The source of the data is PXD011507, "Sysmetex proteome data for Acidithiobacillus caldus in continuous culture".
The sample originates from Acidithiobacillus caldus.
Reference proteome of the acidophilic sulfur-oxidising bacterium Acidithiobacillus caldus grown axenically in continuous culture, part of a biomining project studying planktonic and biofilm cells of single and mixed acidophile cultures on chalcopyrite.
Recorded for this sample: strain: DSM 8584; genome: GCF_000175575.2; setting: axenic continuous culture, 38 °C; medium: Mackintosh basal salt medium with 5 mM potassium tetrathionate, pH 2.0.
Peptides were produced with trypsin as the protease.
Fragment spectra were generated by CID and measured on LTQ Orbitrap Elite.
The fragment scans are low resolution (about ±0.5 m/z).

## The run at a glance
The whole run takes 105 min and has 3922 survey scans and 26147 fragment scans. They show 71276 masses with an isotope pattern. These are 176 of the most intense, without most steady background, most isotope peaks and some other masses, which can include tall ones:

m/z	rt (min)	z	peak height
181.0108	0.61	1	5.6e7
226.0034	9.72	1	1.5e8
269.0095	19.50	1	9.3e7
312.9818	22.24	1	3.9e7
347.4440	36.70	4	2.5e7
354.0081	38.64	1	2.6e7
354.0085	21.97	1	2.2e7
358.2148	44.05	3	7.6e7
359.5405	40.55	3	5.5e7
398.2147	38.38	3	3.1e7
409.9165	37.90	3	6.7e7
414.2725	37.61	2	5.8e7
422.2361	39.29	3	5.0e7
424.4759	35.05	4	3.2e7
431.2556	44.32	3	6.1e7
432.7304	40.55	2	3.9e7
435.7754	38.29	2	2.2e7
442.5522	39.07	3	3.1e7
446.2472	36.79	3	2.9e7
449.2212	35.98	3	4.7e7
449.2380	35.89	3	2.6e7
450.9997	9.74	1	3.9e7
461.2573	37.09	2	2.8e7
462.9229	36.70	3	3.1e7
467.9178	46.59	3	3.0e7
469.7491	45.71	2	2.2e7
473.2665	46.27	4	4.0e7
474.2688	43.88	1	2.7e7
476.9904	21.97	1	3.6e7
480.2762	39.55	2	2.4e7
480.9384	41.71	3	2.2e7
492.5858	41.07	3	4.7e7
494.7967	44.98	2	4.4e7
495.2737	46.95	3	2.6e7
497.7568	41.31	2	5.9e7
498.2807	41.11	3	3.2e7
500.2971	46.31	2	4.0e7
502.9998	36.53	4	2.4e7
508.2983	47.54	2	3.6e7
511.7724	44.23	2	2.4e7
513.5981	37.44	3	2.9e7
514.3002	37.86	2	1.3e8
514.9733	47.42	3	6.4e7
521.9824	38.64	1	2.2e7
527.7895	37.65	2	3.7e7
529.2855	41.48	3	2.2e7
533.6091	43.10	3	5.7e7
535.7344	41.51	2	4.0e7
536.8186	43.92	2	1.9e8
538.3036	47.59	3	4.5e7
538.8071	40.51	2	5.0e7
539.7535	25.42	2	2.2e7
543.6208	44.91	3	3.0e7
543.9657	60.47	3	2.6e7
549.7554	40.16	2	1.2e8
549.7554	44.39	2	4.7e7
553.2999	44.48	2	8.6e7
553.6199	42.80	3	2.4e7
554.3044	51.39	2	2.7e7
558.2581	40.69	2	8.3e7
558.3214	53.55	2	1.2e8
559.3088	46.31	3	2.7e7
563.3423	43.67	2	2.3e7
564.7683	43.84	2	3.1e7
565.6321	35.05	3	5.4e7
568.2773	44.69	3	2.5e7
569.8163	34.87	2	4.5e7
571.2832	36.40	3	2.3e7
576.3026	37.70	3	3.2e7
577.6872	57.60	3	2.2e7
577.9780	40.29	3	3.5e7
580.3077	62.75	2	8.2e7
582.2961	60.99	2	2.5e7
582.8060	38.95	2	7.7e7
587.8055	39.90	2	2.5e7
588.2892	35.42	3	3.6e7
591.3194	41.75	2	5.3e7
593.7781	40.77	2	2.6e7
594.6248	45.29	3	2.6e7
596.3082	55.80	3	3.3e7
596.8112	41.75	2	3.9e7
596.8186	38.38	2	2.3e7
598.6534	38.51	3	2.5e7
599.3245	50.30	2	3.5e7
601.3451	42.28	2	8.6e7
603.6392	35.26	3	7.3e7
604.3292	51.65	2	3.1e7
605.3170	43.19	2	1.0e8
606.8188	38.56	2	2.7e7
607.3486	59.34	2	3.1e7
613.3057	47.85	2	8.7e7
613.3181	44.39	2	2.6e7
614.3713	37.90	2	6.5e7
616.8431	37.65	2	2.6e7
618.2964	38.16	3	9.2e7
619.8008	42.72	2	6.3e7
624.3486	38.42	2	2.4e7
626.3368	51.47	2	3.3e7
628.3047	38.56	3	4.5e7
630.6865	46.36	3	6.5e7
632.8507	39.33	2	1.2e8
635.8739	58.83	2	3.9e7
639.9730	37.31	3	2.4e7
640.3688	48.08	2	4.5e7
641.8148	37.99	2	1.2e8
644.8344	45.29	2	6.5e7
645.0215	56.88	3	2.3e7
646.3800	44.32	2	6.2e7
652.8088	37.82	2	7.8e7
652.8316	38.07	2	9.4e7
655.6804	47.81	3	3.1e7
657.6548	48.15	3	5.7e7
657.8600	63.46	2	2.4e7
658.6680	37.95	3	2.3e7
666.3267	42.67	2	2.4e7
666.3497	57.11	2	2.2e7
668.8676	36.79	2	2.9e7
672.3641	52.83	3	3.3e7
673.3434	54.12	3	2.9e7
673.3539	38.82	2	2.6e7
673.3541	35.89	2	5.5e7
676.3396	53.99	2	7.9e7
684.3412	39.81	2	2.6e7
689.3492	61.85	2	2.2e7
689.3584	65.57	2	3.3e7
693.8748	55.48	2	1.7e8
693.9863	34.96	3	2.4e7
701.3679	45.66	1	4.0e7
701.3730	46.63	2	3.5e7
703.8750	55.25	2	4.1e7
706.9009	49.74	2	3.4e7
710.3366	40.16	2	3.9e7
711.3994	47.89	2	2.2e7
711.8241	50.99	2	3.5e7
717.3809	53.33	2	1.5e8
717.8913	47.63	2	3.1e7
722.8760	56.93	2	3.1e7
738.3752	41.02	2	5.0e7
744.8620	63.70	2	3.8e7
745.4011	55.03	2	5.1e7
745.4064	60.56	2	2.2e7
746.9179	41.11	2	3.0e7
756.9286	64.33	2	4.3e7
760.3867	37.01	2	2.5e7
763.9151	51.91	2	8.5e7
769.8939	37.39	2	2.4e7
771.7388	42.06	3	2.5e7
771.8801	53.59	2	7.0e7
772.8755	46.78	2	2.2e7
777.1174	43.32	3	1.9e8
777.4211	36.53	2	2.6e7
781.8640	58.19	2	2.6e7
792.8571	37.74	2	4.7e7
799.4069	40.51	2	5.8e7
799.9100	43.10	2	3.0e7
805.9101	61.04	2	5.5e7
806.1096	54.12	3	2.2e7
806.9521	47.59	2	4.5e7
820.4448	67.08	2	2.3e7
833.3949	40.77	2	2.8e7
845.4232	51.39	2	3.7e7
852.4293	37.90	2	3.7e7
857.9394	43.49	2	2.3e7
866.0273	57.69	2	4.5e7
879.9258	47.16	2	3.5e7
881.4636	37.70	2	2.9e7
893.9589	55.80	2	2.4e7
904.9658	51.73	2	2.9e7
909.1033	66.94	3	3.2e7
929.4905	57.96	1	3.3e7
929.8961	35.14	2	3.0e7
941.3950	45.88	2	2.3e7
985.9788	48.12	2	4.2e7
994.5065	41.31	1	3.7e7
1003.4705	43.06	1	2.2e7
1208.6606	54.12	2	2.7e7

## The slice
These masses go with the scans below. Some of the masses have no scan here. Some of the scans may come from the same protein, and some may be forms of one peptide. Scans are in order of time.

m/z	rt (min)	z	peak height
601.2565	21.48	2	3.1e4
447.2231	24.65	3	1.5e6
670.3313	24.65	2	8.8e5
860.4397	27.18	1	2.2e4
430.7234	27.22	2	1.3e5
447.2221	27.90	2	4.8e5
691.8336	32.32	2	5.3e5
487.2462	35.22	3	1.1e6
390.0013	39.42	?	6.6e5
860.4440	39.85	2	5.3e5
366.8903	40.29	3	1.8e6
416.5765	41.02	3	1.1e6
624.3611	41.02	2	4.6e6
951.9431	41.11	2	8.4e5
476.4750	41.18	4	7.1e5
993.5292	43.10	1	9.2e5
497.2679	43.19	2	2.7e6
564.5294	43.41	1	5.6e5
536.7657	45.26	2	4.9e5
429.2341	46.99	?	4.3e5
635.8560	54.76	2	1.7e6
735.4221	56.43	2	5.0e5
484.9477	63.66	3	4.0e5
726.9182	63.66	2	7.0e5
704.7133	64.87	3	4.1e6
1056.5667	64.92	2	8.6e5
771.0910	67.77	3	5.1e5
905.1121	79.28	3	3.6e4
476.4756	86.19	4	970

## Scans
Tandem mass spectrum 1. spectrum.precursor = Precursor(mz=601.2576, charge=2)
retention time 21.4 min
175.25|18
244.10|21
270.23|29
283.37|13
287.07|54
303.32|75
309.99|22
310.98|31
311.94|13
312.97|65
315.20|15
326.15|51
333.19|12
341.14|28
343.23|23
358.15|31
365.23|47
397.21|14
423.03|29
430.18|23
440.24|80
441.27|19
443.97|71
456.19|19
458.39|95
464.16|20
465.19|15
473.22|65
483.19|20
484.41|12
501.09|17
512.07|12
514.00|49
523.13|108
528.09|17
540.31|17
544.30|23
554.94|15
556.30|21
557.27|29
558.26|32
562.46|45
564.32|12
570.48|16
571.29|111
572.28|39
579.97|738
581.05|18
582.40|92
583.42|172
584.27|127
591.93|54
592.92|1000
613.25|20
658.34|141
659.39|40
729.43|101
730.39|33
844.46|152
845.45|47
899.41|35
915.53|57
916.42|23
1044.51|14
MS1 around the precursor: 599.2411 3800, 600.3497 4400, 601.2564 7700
Possible identities:
1) (carb)-NEADASMHGAR | 0.85
2) something else | 0.15
Protein: Chaperone protein DnaK (dnaK, A0A1E7YMD0)
Ions assigned: 844.46 = y8 | 658.34 = y6 | 571.29 = y5 | 523.13 = y10^2 | 729.43 = y7 | 458.39 = y9^2 | 440.24 = y4 | 303.32 = y3 | 473.22 = b4 | 915.53 = y9 | 287.07 = b2 | 365.23 = y7^2 | 845.45 = y8+i | 659.39 = y6+i | 572.28 = y5+i | 899.41 = b8 | 730.39 = y7+i | 358.15 = b3 | 270.23 = b2-NH3 | 341.14 = b3-NH3 | 916.42 = y9+i | 544.30 = b5 | 441.27 = y4+i

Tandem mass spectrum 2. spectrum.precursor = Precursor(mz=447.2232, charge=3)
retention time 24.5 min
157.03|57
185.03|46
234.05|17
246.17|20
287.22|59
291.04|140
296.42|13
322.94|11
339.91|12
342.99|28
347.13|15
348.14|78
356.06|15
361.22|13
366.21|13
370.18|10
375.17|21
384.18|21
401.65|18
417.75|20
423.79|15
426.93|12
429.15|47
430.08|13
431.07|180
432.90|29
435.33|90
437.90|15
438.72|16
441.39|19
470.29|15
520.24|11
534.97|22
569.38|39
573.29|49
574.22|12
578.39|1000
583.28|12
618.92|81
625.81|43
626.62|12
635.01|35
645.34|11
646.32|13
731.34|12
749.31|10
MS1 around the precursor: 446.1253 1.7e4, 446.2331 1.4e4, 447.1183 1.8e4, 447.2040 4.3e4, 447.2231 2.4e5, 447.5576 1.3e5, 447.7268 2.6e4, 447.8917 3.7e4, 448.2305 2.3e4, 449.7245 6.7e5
Possible identities:
1) ALSEHASAPEAEK | 0.99
Protein: Chaperone protein DnaK (dnaK, A0A1E7YMD0)
Ions assigned: 578.39 = y11^2 | 287.22 = y5^2 | 157.03 = a2 | 573.29 = y5 | 185.03 = b2 | 625.81 = y12-H2O^2 | 569.38 = y11-H2O^2 | 635.01 = y12^2 | 432.90 = b9^2 | 534.97 = y10^2 | 375.17 = b8-H2O^2 | 574.22 = y5+i

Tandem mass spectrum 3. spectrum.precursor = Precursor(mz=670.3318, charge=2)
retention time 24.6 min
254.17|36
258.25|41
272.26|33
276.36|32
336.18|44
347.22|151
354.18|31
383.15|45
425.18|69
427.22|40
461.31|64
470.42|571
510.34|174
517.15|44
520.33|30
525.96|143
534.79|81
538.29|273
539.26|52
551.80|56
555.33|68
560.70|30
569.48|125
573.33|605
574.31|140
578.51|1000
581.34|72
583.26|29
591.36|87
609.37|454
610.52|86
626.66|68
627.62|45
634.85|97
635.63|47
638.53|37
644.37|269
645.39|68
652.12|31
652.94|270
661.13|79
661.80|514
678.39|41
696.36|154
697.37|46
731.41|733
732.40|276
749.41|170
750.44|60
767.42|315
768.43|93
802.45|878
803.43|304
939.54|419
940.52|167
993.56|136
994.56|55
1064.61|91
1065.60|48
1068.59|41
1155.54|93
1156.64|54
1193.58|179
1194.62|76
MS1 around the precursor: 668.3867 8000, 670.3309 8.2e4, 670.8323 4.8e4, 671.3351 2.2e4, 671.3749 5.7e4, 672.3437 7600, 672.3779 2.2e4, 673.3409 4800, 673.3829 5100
The same neutral mass as scan 2, at another charge and at about the same time. Recurring here: scan 2's y5, y10^2, y11^2 and y12^2.
Possible identities:
1) ALSEHASAPEAEK | 0.99
Protein: Chaperone protein DnaK (dnaK, A0A1E7YMD0)
Ions assigned: 578.51 = y11^2 | 802.45 = y8 | 731.41 = y7 | 573.33 = y5 | 470.42 = y9^2 | 661.80 = precursor-H2O^2 | 609.37 = b6 | 939.54 = y9 | 767.42 = b8 | 803.43 = y8+i | 732.40 = y7+i | 538.29 = b5 | 644.37 = y6 | 1193.58 = b12 | 510.34 = a5 | 749.41 = b8-H2O | 940.52 = y9+i | 696.36 = b7 | 347.22 = y3 | 525.96 = y10-H2O^2 | 574.31 = y5+i | 993.56 = b10 | 569.48 = y11-H2O^2 | 634.85 = y12^2 | 768.43 = b8+i | 1155.54 = y11 | 1064.61 = b11 | 591.36 = b6-H2O | 610.52 = b6+i | 534.79 = y10^2 | 1194.62 = b12+i | 581.34 = a6 | 645.39 = y6+i | 555.33 = y5-H2O | 750.44 = b8-H2O+i | 994.56 = b10+i | 1156.64 = y11+i | 539.26 = b5+i | 1065.60 = b11+i | 697.37 = b7+i | 383.15 = b4-H2O | 678.39 = b7-H2O | 258.25 = y2-H2O | 1068.59 = y10 | 254.17 = b3-H2O | 272.26 = b3 | 520.33 = b5-H2O

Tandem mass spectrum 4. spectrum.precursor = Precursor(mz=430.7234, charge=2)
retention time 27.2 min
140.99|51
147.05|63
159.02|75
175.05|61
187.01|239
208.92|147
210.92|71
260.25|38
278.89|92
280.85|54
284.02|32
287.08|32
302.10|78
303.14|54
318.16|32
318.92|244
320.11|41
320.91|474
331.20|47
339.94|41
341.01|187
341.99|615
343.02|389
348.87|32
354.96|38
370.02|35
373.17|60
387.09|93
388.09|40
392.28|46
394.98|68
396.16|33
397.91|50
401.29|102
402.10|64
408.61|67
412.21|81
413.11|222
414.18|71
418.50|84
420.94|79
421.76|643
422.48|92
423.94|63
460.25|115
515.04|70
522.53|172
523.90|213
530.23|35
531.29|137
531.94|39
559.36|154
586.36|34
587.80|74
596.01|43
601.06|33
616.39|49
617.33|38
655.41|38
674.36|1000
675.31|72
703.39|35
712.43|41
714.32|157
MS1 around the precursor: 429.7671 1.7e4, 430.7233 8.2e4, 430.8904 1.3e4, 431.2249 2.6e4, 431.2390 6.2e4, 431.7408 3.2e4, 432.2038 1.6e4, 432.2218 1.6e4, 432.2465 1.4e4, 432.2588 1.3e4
Possible identities:
1) GEDVEAIK | 0.99
Protein: Chaperone protein DnaK (dnaK, A0A1E7YMD0)
Ions assigned: 674.36 = y6 | 421.76 = precursor-H2O^2 | 187.01 = b2 | 714.32 = b7 | 559.36 = y5 | 460.25 = y4 | 401.29 = b4 | 302.10 = b3 | 159.02 = a2 | 675.31 = y6+i | 147.05 = y1 | 373.17 = a4 | 331.20 = y3 | 260.25 = y2 | 530.23 = b5 | 284.02 = b3-H2O

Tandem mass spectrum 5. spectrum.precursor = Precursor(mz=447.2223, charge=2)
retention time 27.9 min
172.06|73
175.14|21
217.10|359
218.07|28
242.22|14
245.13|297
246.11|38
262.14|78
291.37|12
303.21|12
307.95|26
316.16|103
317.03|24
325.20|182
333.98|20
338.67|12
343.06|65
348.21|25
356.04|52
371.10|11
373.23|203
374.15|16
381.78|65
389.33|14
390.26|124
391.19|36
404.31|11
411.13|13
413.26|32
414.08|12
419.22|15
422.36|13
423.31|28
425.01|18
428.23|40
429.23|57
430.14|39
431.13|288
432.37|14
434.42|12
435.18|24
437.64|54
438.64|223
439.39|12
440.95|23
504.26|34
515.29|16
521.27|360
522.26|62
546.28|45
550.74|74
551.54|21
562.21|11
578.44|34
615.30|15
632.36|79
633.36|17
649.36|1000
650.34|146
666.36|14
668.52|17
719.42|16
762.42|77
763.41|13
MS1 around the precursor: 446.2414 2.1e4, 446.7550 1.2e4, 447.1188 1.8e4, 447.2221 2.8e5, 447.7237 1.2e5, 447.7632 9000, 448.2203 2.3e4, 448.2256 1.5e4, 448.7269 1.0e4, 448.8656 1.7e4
Possible identities:
1) MIQMQSR | 0.99
Protein: Large ribosomal subunit protein uL14 (rplN, A0A1E7YQQ5)
Ions assigned: 649.36 = y5 | 521.27 = y4 | 217.10 = a2 | 245.13 = b2 | 373.23 = b3 | 325.20 = y5^2 | 650.34 = y5+i | 390.26 = y3 | 316.16 = y5-H2O^2 | 262.14 = y2 | 762.42 = y6 | 381.78 = y6^2 | 522.26 = y4+i | 391.19 = y3+i | 175.14 = y1 | 374.15 = b3+i | 763.41 = y6+i

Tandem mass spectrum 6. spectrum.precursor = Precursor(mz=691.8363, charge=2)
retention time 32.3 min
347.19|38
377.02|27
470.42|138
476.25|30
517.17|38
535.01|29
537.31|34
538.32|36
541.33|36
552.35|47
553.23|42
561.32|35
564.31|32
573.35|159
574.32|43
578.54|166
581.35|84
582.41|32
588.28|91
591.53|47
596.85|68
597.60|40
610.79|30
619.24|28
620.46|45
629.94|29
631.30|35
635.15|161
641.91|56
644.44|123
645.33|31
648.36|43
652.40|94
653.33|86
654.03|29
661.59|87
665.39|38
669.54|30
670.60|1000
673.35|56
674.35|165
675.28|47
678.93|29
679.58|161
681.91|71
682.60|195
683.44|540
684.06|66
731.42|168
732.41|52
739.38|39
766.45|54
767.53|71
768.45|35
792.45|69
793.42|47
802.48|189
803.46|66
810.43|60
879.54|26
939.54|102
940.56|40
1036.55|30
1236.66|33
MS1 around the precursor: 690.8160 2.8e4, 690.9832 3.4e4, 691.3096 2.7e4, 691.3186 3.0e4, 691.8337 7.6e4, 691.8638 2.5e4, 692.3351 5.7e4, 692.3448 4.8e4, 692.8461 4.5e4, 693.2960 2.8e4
Relative to scan 3, this peptide measures about 43.01 Da heavier. Shared peaks include scan 3's y5, y6, y7, y8, y9, y9^2, y11^2 and y12^2. Shifted by that mass: scan 3's b5 to 581.35, b6 to 652.40, b7 to 739.38, b8 to 810.43, b10 to 1036.55.
Possible identities:
1) (carb)-ALSEHASAPEAEK | 0.85
2) something else | 0.15
Protein: Chaperone protein DnaK (dnaK, A0A1E7YMD0)
Ions assigned: 802.48 = y8 | 731.42 = y7 | 578.54 = y11^2 | 635.15 = y12^2 | 573.35 = y5 | 470.42 = y9^2 | 644.44 = y6 | 939.54 = y9 | 652.40 = b6 | 581.35 = b5 | 792.45 = b8-H2O | 803.46 = y8+i | 810.43 = b8 | 732.41 = y7+i | 574.32 = y5+i | 940.56 = y9+i | 739.38 = b7 | 347.19 = y3 | 1236.66 = b12 | 582.41 = b5+i | 645.33 = y6+i | 1036.55 = b10 | 476.25 = y4 | 879.54 = a9

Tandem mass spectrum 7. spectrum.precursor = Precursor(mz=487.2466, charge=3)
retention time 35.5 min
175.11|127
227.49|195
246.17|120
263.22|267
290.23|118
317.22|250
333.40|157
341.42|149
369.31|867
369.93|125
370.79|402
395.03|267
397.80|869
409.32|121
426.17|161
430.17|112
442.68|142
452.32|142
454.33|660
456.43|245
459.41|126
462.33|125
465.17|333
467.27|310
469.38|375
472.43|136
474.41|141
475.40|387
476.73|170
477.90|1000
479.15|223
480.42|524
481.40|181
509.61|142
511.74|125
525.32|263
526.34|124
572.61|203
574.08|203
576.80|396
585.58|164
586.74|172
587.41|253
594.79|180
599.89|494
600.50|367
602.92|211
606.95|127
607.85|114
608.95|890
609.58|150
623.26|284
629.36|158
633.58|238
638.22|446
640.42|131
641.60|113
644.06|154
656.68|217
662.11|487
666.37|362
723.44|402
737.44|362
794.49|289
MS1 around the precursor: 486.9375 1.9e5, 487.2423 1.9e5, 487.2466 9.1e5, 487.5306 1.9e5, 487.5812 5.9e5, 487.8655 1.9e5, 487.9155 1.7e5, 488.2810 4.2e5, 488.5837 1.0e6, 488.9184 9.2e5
Possible identities:
1) HGLTAWGPDAHAAR | 0.99
Protein: Methylthioribulose-1-phosphate dehydratase (mtnB, A0A1E7YJC6)
Ions assigned: 397.80 = y8^2 | 369.31 = y7^2 | 454.33 = y4 | 480.42 = b5 | 662.11 = y13^2 | 723.44 = b7 | 576.80 = y11^2 | 666.37 = b6 | 737.44 = y7 | 794.49 = y8 | 263.22 = y5^2 | 525.32 = y5 | 317.22 = y3 | 633.58 = y12^2 | 572.61 = b11^2 | 481.40 = b5+i | 452.32 = a5 | 640.42 = y6 | 175.11 = y1 | 459.41 = b9-H2O^2 | 462.33 = b5-H2O | 409.32 = b4 | 246.17 = y2 | 290.23 = b3-H2O

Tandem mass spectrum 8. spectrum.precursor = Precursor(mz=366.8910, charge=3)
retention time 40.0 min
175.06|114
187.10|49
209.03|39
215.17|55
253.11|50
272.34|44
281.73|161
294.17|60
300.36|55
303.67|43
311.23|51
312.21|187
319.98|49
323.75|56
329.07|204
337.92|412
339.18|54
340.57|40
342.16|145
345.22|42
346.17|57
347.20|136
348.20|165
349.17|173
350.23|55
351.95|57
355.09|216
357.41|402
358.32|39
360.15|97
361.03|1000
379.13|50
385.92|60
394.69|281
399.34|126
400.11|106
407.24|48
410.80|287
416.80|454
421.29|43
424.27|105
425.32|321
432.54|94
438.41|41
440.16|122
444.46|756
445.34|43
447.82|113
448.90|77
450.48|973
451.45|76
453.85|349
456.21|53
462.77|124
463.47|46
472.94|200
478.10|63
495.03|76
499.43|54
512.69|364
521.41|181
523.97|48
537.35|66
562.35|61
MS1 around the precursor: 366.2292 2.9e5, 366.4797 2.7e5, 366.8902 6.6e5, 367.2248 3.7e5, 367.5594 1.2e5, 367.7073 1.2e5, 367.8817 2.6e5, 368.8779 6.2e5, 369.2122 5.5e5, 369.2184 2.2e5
Possible identities:
1) SRFLALVHR | 0.30
2) something else | 0.70
Protein: ABC transporter ATP-binding protein (BAE30_01555, A0A1E7Z1P2), if the peptide is right
Ions assigned: 361.03 = precursor-H2O^3 | 337.92 = y8^3 | 453.85 = b8-H2O^2 | 394.69 = b7^2 | 355.09 = y6^2 | 312.21 = y2 | 462.77 = b8^2 | 175.06 = y1

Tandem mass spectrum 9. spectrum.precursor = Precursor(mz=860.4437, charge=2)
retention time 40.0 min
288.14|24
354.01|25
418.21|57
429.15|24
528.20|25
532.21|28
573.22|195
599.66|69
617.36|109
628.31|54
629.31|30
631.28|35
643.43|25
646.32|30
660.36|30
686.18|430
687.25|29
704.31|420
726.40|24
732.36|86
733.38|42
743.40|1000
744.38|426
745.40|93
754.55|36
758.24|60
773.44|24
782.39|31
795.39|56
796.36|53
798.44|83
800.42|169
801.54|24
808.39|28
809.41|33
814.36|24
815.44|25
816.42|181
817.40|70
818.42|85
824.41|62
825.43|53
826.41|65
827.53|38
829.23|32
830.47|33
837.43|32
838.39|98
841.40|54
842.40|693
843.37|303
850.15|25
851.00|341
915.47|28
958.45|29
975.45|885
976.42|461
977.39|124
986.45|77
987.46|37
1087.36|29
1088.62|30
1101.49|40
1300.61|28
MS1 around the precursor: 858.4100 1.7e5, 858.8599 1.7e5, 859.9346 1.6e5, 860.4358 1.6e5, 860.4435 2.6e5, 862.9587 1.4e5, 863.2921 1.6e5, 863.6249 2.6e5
Possible identities:
1) FAELRDAGDPVETAAR selected as M+2 | 0.90
Protein: Imidazole glycerol phosphate synthase subunit HisF (hisF, A0A1E7YMU2)
Ions assigned: 743.40 = y7 | 975.45 = b9 | 842.40 = b8-H2O | 976.42 = b9+i | 686.18 = y13^2 | 744.38 = y7+i | 704.31 = a6 | 843.37 = b8-H2O+i | 617.36 = b5 | 732.36 = b6 | 986.45 = y10 | 418.21 = y4 | 628.31 = y6-H2O | 841.40 = y8-NH3 | 733.38 = b6+i | 1101.49 = y11 | 987.46 = y10+i | 646.32 = y6 | 958.45 = b9-NH3 | 915.47 = y9 | 1300.61 = b12 | 726.40 = y7-NH3

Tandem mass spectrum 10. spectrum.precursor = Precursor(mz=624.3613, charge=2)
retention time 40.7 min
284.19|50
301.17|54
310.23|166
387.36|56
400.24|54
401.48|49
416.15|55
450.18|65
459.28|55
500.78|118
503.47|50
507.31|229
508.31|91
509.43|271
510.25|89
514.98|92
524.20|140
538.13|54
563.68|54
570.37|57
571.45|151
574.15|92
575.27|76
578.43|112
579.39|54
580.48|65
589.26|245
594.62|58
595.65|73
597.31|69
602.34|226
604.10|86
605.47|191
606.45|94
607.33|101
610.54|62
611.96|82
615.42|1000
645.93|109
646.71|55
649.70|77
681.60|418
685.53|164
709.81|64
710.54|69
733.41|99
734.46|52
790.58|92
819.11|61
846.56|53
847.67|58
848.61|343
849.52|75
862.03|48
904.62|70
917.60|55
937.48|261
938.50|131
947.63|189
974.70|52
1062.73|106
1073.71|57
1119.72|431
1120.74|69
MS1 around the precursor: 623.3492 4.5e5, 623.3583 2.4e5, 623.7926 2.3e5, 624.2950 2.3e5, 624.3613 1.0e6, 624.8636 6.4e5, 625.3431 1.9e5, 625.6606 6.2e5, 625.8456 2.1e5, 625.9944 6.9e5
Possible identities:
1) KGDVYNALIVR | 0.99
Protein: Large ribosomal subunit protein uL14 (rplN, A0A1E7YQQ5)
Ions assigned: 615.42 = precursor-H2O^2 | 1119.72 = y10 | 848.61 = y7 | 947.63 = y8 | 685.53 = y6 | 571.45 = y5 | 1062.73 = y9 | 849.52 = y7+i | 1120.74 = y10+i | 1073.71 = b10 | 387.36 = y3 | 400.24 = b4 | 301.17 = b3 | 974.70 = b9 | 284.19 = b3-NH3

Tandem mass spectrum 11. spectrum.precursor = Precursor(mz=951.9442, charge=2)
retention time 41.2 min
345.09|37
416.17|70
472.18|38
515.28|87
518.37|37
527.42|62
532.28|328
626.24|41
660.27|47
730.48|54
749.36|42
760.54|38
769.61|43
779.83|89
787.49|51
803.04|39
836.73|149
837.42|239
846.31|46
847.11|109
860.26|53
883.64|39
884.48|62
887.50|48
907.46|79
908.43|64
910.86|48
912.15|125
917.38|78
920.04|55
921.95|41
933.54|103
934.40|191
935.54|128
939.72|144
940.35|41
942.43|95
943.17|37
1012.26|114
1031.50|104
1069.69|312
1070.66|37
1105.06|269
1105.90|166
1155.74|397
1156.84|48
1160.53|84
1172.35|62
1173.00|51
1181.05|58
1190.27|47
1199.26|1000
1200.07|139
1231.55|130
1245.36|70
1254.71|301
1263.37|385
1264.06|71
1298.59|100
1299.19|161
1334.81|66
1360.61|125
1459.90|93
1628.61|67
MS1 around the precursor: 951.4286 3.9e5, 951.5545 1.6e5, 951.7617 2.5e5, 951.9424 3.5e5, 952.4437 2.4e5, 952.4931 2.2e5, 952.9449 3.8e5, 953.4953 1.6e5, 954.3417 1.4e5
Possible identities:
1) NDDVVEAEFEEVHDKK | 0.90
Protein: Chaperone protein DnaK (dnaK, A0A1E7YMD0)
Ions assigned: 837.42 = y14^2 | 1231.55 = y10 | 1360.61 = y11 | 1031.50 = y8 | 1459.90 = y12 | 779.83 = y13^2 | 515.28 = a5 | 1160.53 = y9 | 416.17 = a4 | 1628.61 = b14 | 527.42 = y4 | 884.48 = y7 | 730.48 = y12^2 | 626.24 = y5 | 345.09 = b3

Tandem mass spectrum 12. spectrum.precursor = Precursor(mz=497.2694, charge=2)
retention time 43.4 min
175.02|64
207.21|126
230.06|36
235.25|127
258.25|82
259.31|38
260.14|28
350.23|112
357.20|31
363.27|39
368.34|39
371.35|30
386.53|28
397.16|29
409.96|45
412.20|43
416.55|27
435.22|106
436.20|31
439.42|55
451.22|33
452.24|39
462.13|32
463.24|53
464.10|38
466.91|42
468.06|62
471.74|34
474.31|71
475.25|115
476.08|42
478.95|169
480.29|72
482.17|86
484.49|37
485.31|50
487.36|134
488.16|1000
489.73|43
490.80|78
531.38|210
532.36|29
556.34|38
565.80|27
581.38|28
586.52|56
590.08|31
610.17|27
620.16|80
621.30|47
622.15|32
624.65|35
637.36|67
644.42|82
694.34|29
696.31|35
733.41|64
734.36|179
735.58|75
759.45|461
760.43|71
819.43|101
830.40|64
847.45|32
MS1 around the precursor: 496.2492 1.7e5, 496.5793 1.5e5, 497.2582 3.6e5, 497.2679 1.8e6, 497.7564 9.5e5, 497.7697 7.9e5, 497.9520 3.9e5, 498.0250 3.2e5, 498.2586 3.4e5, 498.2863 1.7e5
Possible identities:
1) YADIGDVIK | 0.99
Protein: Large ribosomal subunit protein uL14 (rplN, A0A1E7YQQ5)
Ions assigned: 488.16 = precursor-H2O^2 | 759.45 = y7 | 531.38 = y5 | 734.36 = b7 | 235.25 = b2 | 207.21 = a2 | 350.23 = b3 | 435.22 = a4 | 819.43 = a8 | 644.42 = y6 | 474.31 = y4 | 760.43 = y7+i | 463.24 = b4 | 847.45 = b8 | 532.36 = y5+i

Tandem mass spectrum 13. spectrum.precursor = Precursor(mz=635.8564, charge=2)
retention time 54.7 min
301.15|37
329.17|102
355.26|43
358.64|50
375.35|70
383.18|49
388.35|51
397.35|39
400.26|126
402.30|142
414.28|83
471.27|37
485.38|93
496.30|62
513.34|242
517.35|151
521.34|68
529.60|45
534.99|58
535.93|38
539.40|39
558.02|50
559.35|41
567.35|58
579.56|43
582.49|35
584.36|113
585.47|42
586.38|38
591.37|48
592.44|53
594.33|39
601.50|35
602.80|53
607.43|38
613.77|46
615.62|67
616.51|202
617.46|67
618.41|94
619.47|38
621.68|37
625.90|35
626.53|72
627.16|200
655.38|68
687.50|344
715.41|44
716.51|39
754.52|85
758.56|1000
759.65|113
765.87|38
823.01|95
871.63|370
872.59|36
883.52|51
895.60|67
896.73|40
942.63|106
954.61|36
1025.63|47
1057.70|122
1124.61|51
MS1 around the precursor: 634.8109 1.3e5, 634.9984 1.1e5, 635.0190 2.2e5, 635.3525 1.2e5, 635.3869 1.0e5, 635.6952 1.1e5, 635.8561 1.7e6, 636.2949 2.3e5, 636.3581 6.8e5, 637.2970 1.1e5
Possible identities:
1) VNDAIAAVEAAVK | 0.99
Protein: Chaperone protein DnaK (dnaK, A0A1E7YMD0)
Ions assigned: 758.56 = y8 | 871.63 = y9 | 687.50 = y7 | 513.34 = b5 | 616.51 = y6 | 627.16 = precursor-H2O^2 | 517.35 = y5 | 400.26 = b4 | 1057.70 = y11 | 584.36 = b6 | 759.65 = y8+i | 942.63 = y10 | 329.17 = b3 | 485.38 = a5 | 754.52 = b8 | 655.38 = b7 | 617.46 = y6+i | 496.30 = b5-NH3 | 567.35 = b6-NH3 | 883.52 = b9 | 388.35 = y4 | 1124.61 = b12 | 383.18 = b4-NH3 | 1025.63 = b11 | 585.47 = b6+i | 301.15 = a3 | 954.61 = b10 | 872.59 = y9+i

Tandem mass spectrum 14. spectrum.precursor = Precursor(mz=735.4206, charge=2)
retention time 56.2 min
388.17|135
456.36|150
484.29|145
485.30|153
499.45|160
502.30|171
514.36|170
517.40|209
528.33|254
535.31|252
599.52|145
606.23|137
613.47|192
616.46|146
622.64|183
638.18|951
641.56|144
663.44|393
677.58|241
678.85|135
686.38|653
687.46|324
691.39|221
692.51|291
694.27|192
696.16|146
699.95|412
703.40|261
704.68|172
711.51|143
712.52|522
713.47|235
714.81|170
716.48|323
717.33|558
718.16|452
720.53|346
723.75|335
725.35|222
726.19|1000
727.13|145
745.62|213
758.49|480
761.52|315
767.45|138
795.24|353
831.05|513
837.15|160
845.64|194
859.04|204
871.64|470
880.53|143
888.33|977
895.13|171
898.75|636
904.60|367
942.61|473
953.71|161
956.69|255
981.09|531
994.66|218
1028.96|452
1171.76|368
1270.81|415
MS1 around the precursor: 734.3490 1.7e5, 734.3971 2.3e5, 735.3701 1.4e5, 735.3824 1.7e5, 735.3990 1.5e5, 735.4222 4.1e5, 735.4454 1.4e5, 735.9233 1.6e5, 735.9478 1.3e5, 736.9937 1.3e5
Compared with scan 13, the neutral mass is about 199.13 Da heavier. The peaks in common include that scan's y5, y6, y7, y8, y9 and y10. Moved by the same mass: scan 13's b3 to 528.33 (b5 here), b5 to 712.52 (b7 here), b8 to 953.71 (b10 here).
Possible identities:
1) AKVNDAIAAVEAAVK | 0.99
Protein: Chaperone protein DnaK (dnaK, A0A1E7YMD0)
Ions assigned: 726.19 = precursor-H2O^2 | 712.52 = b7 | 758.49 = y8 | 942.61 = y10 | 871.64 = y9 | 1270.81 = y13 | 699.95 = y14^2 | 1171.76 = y12 | 687.46 = y7 | 528.33 = b5 | 713.47 = b7+i | 517.40 = y5 | 953.71 = b10 | 616.46 = y6 | 599.52 = b6 or y6-NH3

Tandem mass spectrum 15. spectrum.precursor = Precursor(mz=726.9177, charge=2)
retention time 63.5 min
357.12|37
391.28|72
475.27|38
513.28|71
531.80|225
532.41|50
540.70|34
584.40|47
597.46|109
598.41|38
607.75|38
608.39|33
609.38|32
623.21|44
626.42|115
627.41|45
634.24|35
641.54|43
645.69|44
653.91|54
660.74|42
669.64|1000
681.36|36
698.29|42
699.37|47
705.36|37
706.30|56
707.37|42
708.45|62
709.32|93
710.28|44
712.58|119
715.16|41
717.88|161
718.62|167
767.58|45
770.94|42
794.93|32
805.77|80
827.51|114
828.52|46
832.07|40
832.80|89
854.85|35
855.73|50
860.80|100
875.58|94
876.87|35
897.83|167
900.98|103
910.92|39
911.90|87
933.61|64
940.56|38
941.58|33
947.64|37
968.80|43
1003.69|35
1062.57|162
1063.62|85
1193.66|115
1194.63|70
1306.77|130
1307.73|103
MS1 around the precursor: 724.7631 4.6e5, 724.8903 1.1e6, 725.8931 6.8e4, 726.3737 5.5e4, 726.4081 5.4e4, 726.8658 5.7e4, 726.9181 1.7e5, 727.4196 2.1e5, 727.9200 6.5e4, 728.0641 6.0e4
Possible identities:
1) DGALRLPPLEMLK | 0.99
Protein: Methylthioribulose-1-phosphate dehydratase (mtnB, A0A1E7YJC6)
Ions assigned: 669.64 = y12^2 | 531.80 = b10^2 | 1062.57 = b10 | 717.88 = precursor-H2O^2 | 1306.77 = b12 | 626.42 = b6 | 1193.66 = b11 | 827.51 = y7 | 597.46 = b11^2 | 1307.73 = b12+i | 1063.62 = b10+i | 391.28 = y3 | 513.28 = b5 | 1194.63 = b11+i | 933.61 = b9 | 828.52 = y7+i | 627.41 = b6+i | 940.56 = y8 | 357.12 = b4 | 705.36 = b7-H2O | 608.39 = b6-H2O

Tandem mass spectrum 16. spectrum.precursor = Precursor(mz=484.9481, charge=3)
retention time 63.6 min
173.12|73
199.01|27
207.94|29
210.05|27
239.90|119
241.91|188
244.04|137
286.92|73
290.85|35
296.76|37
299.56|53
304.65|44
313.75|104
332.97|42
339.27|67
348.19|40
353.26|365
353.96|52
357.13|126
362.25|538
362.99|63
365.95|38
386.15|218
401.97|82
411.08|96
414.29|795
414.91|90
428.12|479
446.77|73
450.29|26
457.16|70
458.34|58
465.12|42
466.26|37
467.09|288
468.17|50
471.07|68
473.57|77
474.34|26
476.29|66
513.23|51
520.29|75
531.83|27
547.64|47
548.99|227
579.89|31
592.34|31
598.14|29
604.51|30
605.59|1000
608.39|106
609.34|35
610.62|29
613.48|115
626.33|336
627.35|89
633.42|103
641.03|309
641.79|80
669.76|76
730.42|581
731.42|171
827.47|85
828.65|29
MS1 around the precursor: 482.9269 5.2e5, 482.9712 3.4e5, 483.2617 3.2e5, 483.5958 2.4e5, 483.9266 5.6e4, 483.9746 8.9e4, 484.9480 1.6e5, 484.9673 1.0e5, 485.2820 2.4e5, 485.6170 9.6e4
Same neutral mass as scan 15, in a different charge state and at about the same time. The peaks in common include that scan's b4, b5, b6, b10^2 and y7.
Possible identities:
1) DGALRLPPLEMLK | 0.99
Protein: Methylthioribulose-1-phosphate dehydratase (mtnB, A0A1E7YJC6)
Ions assigned: 605.59 = y10^2 | 414.29 = y7^2 | 730.42 = y6 | 362.25 = b7^2 | 353.26 = b7-H2O^2 | 626.33 = b6 | 641.03 = y11^2 | 467.09 = b9^2 | 548.99 = y9^2 | 731.42 = y6+i | 244.04 = b3 | 357.13 = b4 | 608.39 = b6-H2O | 313.75 = b6^2 | 633.42 = y5 | 411.08 = b8^2 | 627.35 = b6+i | 827.47 = y7 | 520.29 = y4 | 173.12 = b2 | 513.23 = b5 | 828.65 = y7+i | 531.83 = b10^2

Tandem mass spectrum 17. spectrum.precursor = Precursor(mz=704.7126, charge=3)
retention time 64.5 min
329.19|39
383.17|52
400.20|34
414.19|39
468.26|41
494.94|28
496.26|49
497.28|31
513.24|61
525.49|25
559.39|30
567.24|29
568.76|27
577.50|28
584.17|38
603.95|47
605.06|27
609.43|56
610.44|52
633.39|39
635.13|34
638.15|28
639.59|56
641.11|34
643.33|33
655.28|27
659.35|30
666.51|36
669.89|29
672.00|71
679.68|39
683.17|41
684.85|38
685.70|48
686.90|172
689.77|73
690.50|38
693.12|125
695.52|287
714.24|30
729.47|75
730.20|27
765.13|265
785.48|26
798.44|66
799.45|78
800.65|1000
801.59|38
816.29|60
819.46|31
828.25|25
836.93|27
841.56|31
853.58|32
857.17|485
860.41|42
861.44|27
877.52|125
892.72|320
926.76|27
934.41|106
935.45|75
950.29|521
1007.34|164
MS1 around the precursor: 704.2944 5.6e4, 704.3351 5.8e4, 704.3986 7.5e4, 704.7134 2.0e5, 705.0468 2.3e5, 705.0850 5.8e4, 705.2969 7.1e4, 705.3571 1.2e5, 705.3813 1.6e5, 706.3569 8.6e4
Compared with scan 13, the neutral mass is about 841.42 Da heavier. The peaks in common include scan 13's b3, b4 and b6.
Possible identities:
1) VNDAIAAVEAAVKGEDVEAIK | 0.99
Protein: Chaperone protein DnaK (dnaK, A0A1E7YMD0)
Ions assigned: 800.65 = y16^2 | 950.29 = y19^2 | 857.17 = y17^2 | 892.72 = y18^2 | 765.13 = y15^2 | 1007.34 = y20^2 | 860.41 = y8 | 329.19 = b3 | 584.17 = b6 | 400.20 = b4 | 559.39 = y5 | 861.44 = y8+i

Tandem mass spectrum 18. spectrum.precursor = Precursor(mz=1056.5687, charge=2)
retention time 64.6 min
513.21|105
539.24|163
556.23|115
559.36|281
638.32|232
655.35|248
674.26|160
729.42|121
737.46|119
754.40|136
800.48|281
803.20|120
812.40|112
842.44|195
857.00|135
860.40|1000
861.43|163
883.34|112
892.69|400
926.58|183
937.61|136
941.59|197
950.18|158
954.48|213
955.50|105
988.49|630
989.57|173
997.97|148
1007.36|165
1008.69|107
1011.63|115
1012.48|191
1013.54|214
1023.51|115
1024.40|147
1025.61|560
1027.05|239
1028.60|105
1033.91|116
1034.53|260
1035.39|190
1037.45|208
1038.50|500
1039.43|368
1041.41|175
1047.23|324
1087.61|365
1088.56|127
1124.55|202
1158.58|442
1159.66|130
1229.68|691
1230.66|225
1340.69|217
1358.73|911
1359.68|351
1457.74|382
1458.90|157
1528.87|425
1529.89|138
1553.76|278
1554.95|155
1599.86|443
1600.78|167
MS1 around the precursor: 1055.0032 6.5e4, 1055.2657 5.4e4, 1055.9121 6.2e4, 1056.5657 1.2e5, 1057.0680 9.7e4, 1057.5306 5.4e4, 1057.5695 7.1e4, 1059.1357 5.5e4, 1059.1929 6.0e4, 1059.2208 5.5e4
Same neutral mass as scan 17, in a different charge state and at about the same time. Recurring here: scan 17's y5, y8, y16^2, y17^2, y18^2 and y19^2.
Possible identities:
1) VNDAIAAVEAAVKGEDVEAIK | 0.99
Protein: Chaperone protein DnaK (dnaK, A0A1E7YMD0)
Ions assigned: 860.40 = y8 | 1358.73 = y13 | 1229.68 = y12 | 988.49 = y9 | 1025.61 = b11 | 1599.86 = y16 | 1158.58 = y11 | 1528.87 = y15 | 892.69 = y18^2 | 1457.74 = y14 | 1087.61 = y10 | 1359.68 = y13+i | 1047.23 = precursor-H2O^2 | 800.48 = y16^2 | 559.36 = y5 | 1553.76 = b16 | 655.35 = b7 | 638.32 = b7-NH3 | 1230.66 = y12+i | 1340.69 = y13-H2O | 954.48 = b10 | 1124.55 = b12 | 842.44 = y8-H2O | 989.57 = y9+i | 1600.78 = y16+i | 861.43 = y8+i | 674.26 = y6 | 950.18 = y19^2 | 1458.90 = y14+i | 1554.95 = b16+i | 1529.89 = y15+i | 754.40 = b8 | 857.00 = y17^2 | 1159.66 = y11+i | 1088.56 = y10+i | 729.42 = y14^2 | 737.46 = b8-NH3 | 556.23 = a6 | 883.34 = b9 | 513.21 = b5 | 955.50 = b10+i

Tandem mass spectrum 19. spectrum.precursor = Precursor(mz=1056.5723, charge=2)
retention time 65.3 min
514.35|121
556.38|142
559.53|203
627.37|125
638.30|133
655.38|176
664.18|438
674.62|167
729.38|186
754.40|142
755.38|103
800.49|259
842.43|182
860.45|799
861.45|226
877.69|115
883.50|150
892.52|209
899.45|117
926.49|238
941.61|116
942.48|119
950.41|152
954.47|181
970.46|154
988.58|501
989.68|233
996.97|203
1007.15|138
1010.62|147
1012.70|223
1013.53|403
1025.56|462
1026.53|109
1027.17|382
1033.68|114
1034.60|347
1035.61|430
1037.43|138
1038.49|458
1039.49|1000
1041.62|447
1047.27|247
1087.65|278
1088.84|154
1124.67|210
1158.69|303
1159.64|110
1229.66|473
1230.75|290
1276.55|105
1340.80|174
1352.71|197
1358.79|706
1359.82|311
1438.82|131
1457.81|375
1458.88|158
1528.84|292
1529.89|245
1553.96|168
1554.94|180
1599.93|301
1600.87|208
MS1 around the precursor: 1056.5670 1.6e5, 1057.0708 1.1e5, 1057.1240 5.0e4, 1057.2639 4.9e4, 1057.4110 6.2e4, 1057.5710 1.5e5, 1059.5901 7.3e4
The same precursor as scan 18. Recurring here: scan 18's y12, y13, y14, y14^2, y15, y16, y16^2 and y18^2.
Possible identities:
1) VNDAIAAVEAAVKGEDVEAIK | 0.99
Protein: Chaperone protein DnaK (dnaK, A0A1E7YMD0)
Ions assigned: 860.45 = y8 | 1358.79 = y13 | 988.58 = y9 | 1229.66 = y12 | 1025.56 = b11 | 1457.81 = y14 | 1359.82 = y13+i | 1158.69 = y11 | 1599.93 = y16 | 1528.84 = y15 | 1230.75 = y12+i | 1087.65 = y10 | 800.49 = y16^2 | 1529.89 = y15+i | 926.49 = a10 | 989.68 = y9+i | 861.45 = y8+i | 1124.67 = b12 | 892.52 = y18^2 | 1600.87 = y16+i | 559.53 = y5 | 729.38 = y14^2 | 842.43 = y8-H2O | 954.47 = b10 | 1554.94 = b16+i | 655.38 = b7 | 1553.96 = b16 | 1458.88 = y14+i | 1088.84 = y10+i | 883.50 = b9 | 754.40 = b8 | 556.38 = a6 | 1007.15 = y20^2 | 638.30 = b7-NH3 | 1438.82 = b15 | 627.37 = a7 | 1159.64 = y11+i | 1026.53 = b11+i

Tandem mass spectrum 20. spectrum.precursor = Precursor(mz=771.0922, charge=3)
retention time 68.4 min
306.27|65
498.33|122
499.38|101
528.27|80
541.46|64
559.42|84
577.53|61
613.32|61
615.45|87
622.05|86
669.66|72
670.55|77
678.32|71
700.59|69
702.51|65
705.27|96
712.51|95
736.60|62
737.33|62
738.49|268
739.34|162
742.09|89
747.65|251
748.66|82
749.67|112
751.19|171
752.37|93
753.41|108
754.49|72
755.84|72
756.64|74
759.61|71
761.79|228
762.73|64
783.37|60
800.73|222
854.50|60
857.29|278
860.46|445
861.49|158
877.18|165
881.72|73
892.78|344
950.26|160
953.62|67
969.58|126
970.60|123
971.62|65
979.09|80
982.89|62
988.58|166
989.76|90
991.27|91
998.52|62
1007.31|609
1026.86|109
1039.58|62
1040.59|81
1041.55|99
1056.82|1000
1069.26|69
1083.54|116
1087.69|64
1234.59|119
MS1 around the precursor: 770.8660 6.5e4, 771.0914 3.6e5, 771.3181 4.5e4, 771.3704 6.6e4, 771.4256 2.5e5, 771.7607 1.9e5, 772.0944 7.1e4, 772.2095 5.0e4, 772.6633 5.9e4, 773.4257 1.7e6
Against scan 19, the neutral mass is about 199.12 Da heavier. Recurring here: that scan's y5, y8, y9, y10, y16^2, y18^2 and y20^2. Moved by the same mass: scan 19's b7 to 854.50 (b9 here), b8 to 953.62 (b10 here).
Possible identities:
1) AKVNDAIAAVEAAVKGEDVEAIK | 0.99
Protein: Chaperone protein DnaK (dnaK, A0A1E7YMD0)
Ions assigned: 1056.82 = y21^2 | 1007.31 = y20^2 | 860.46 = y8 | 892.78 = y18^2 | 857.29 = y17^2 | 747.65 = y22^3 | 800.73 = y16^2 | 988.58 = y9 | 877.18 = b18^2 | 950.26 = y19^2 | 861.49 = y8+i | 1083.54 = b22^2 | 1026.86 = b21^2 | 712.51 = b7 | 991.27 = b20^2 | 989.76 = y9+i | 615.45 = y12^2 | 559.42 = y5 | 528.27 = b5 | 953.62 = b10 | 1087.69 = y10 | 577.53 = b12^2 | 783.37 = b8 | 854.50 = b9

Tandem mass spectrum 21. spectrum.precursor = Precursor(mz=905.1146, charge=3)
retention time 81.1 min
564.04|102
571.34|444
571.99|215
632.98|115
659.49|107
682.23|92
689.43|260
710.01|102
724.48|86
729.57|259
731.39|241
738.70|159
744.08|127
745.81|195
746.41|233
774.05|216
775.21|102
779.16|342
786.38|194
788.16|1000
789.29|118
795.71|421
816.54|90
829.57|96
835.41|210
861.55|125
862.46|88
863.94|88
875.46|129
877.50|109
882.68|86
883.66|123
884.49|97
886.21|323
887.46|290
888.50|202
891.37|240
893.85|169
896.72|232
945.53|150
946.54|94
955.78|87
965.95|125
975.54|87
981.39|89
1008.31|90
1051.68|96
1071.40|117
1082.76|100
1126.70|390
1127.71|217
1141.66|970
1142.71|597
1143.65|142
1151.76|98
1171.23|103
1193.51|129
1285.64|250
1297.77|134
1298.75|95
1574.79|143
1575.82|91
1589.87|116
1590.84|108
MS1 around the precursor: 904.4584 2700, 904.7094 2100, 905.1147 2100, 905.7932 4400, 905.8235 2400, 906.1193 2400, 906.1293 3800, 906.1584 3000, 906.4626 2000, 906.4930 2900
Possible identities: not identified

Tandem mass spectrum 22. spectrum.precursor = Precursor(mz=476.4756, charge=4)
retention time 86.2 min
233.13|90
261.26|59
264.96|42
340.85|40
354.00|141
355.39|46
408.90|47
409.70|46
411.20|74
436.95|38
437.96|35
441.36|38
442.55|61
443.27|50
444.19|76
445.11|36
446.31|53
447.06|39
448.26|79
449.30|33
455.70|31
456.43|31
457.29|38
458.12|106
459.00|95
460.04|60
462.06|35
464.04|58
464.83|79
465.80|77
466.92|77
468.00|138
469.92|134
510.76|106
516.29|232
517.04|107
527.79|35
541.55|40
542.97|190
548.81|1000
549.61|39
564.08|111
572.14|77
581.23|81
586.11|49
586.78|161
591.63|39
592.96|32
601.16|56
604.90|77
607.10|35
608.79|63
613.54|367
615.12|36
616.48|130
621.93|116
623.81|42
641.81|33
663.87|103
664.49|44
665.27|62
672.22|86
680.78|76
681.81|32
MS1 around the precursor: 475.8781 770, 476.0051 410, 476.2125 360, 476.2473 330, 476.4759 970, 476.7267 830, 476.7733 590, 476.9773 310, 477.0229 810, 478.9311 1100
Possible identities:
1) NDDVVEAEFEEVHDKK | 0.98
Protein: Chaperone protein DnaK (dnaK, A0A1E7YMD0)
Ions assigned: 516.29 = y8^2 | 616.48 = y10^2 | 672.22 = b6 | 581.23 = y9^2 | 444.19 = b4

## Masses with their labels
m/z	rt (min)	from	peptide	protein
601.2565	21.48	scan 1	(carb)-NEADASMHGAR	dnaK
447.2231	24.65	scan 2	ALSEHASAPEAEK	dnaK
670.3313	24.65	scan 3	ALSEHASAPEAEK	dnaK
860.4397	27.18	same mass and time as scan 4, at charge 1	GEDVEAIK	dnaK
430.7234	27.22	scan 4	GEDVEAIK	dnaK
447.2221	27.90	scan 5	MIQMQSR	rplN
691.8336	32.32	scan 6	(carb)-ALSEHASAPEAEK	dnaK
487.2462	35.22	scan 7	HGLTAWGPDAHAAR	mtnB
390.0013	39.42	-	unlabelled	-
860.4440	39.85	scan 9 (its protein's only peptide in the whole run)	FAELRDAGDPVETAAR selected as M+2	hisF (rests on one peptide)
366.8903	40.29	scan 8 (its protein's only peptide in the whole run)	SRFLALVHR (only a guess)	ABC transporter ATP-binding protein (A0A1E7Z1P2), if the peptide is right (rests on one peptide)
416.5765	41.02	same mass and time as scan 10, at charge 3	KGDVYNALIVR	rplN
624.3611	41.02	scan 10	KGDVYNALIVR	rplN
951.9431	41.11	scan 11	NDDVVEAEFEEVHDKK	dnaK
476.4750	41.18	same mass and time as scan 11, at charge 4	NDDVVEAEFEEVHDKK	dnaK
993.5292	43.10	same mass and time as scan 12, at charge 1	YADIGDVIK	rplN
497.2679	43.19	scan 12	YADIGDVIK	rplN
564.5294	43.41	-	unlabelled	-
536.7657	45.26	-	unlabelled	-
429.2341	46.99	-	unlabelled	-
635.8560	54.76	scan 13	VNDAIAAVEAAVK	dnaK
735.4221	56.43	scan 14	AKVNDAIAAVEAAVK	dnaK
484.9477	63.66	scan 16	DGALRLPPLEMLK	mtnB
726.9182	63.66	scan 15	DGALRLPPLEMLK	mtnB
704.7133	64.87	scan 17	VNDAIAAVEAAVKGEDVEAIK	dnaK
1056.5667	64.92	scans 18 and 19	VNDAIAAVEAAVKGEDVEAIK	dnaK
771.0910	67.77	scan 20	AKVNDAIAAVEAAVKGEDVEAIK	dnaK
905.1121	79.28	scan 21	unlabelled	-
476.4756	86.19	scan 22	NDDVVEAEFEEVHDKK	dnaK

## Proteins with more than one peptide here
- Scans 1, 2, 3, 4, 6, 11, 13, 14, 17, 18, 19, 20 and 22: 8 peptides of Chaperone protein DnaK (dnaK, A0A1E7YMD0). These scans cover residues 537-547, 549-584 and 622-637 of its 637 residues.
- Scans 5, 10 and 12: 3 peptides of Large ribosomal subunit protein uL14 (rplN, A0A1E7YQQ5). These scans cover residues 1-7, 32-40 and 54-64 of its 122 residues.
- Scans 7, 15 and 16: 2 peptides of Methylthioribulose-1-phosphate dehydratase (mtnB, A0A1E7YJC6). These scans cover residues 115-127 and 175-188 of its 211 residues.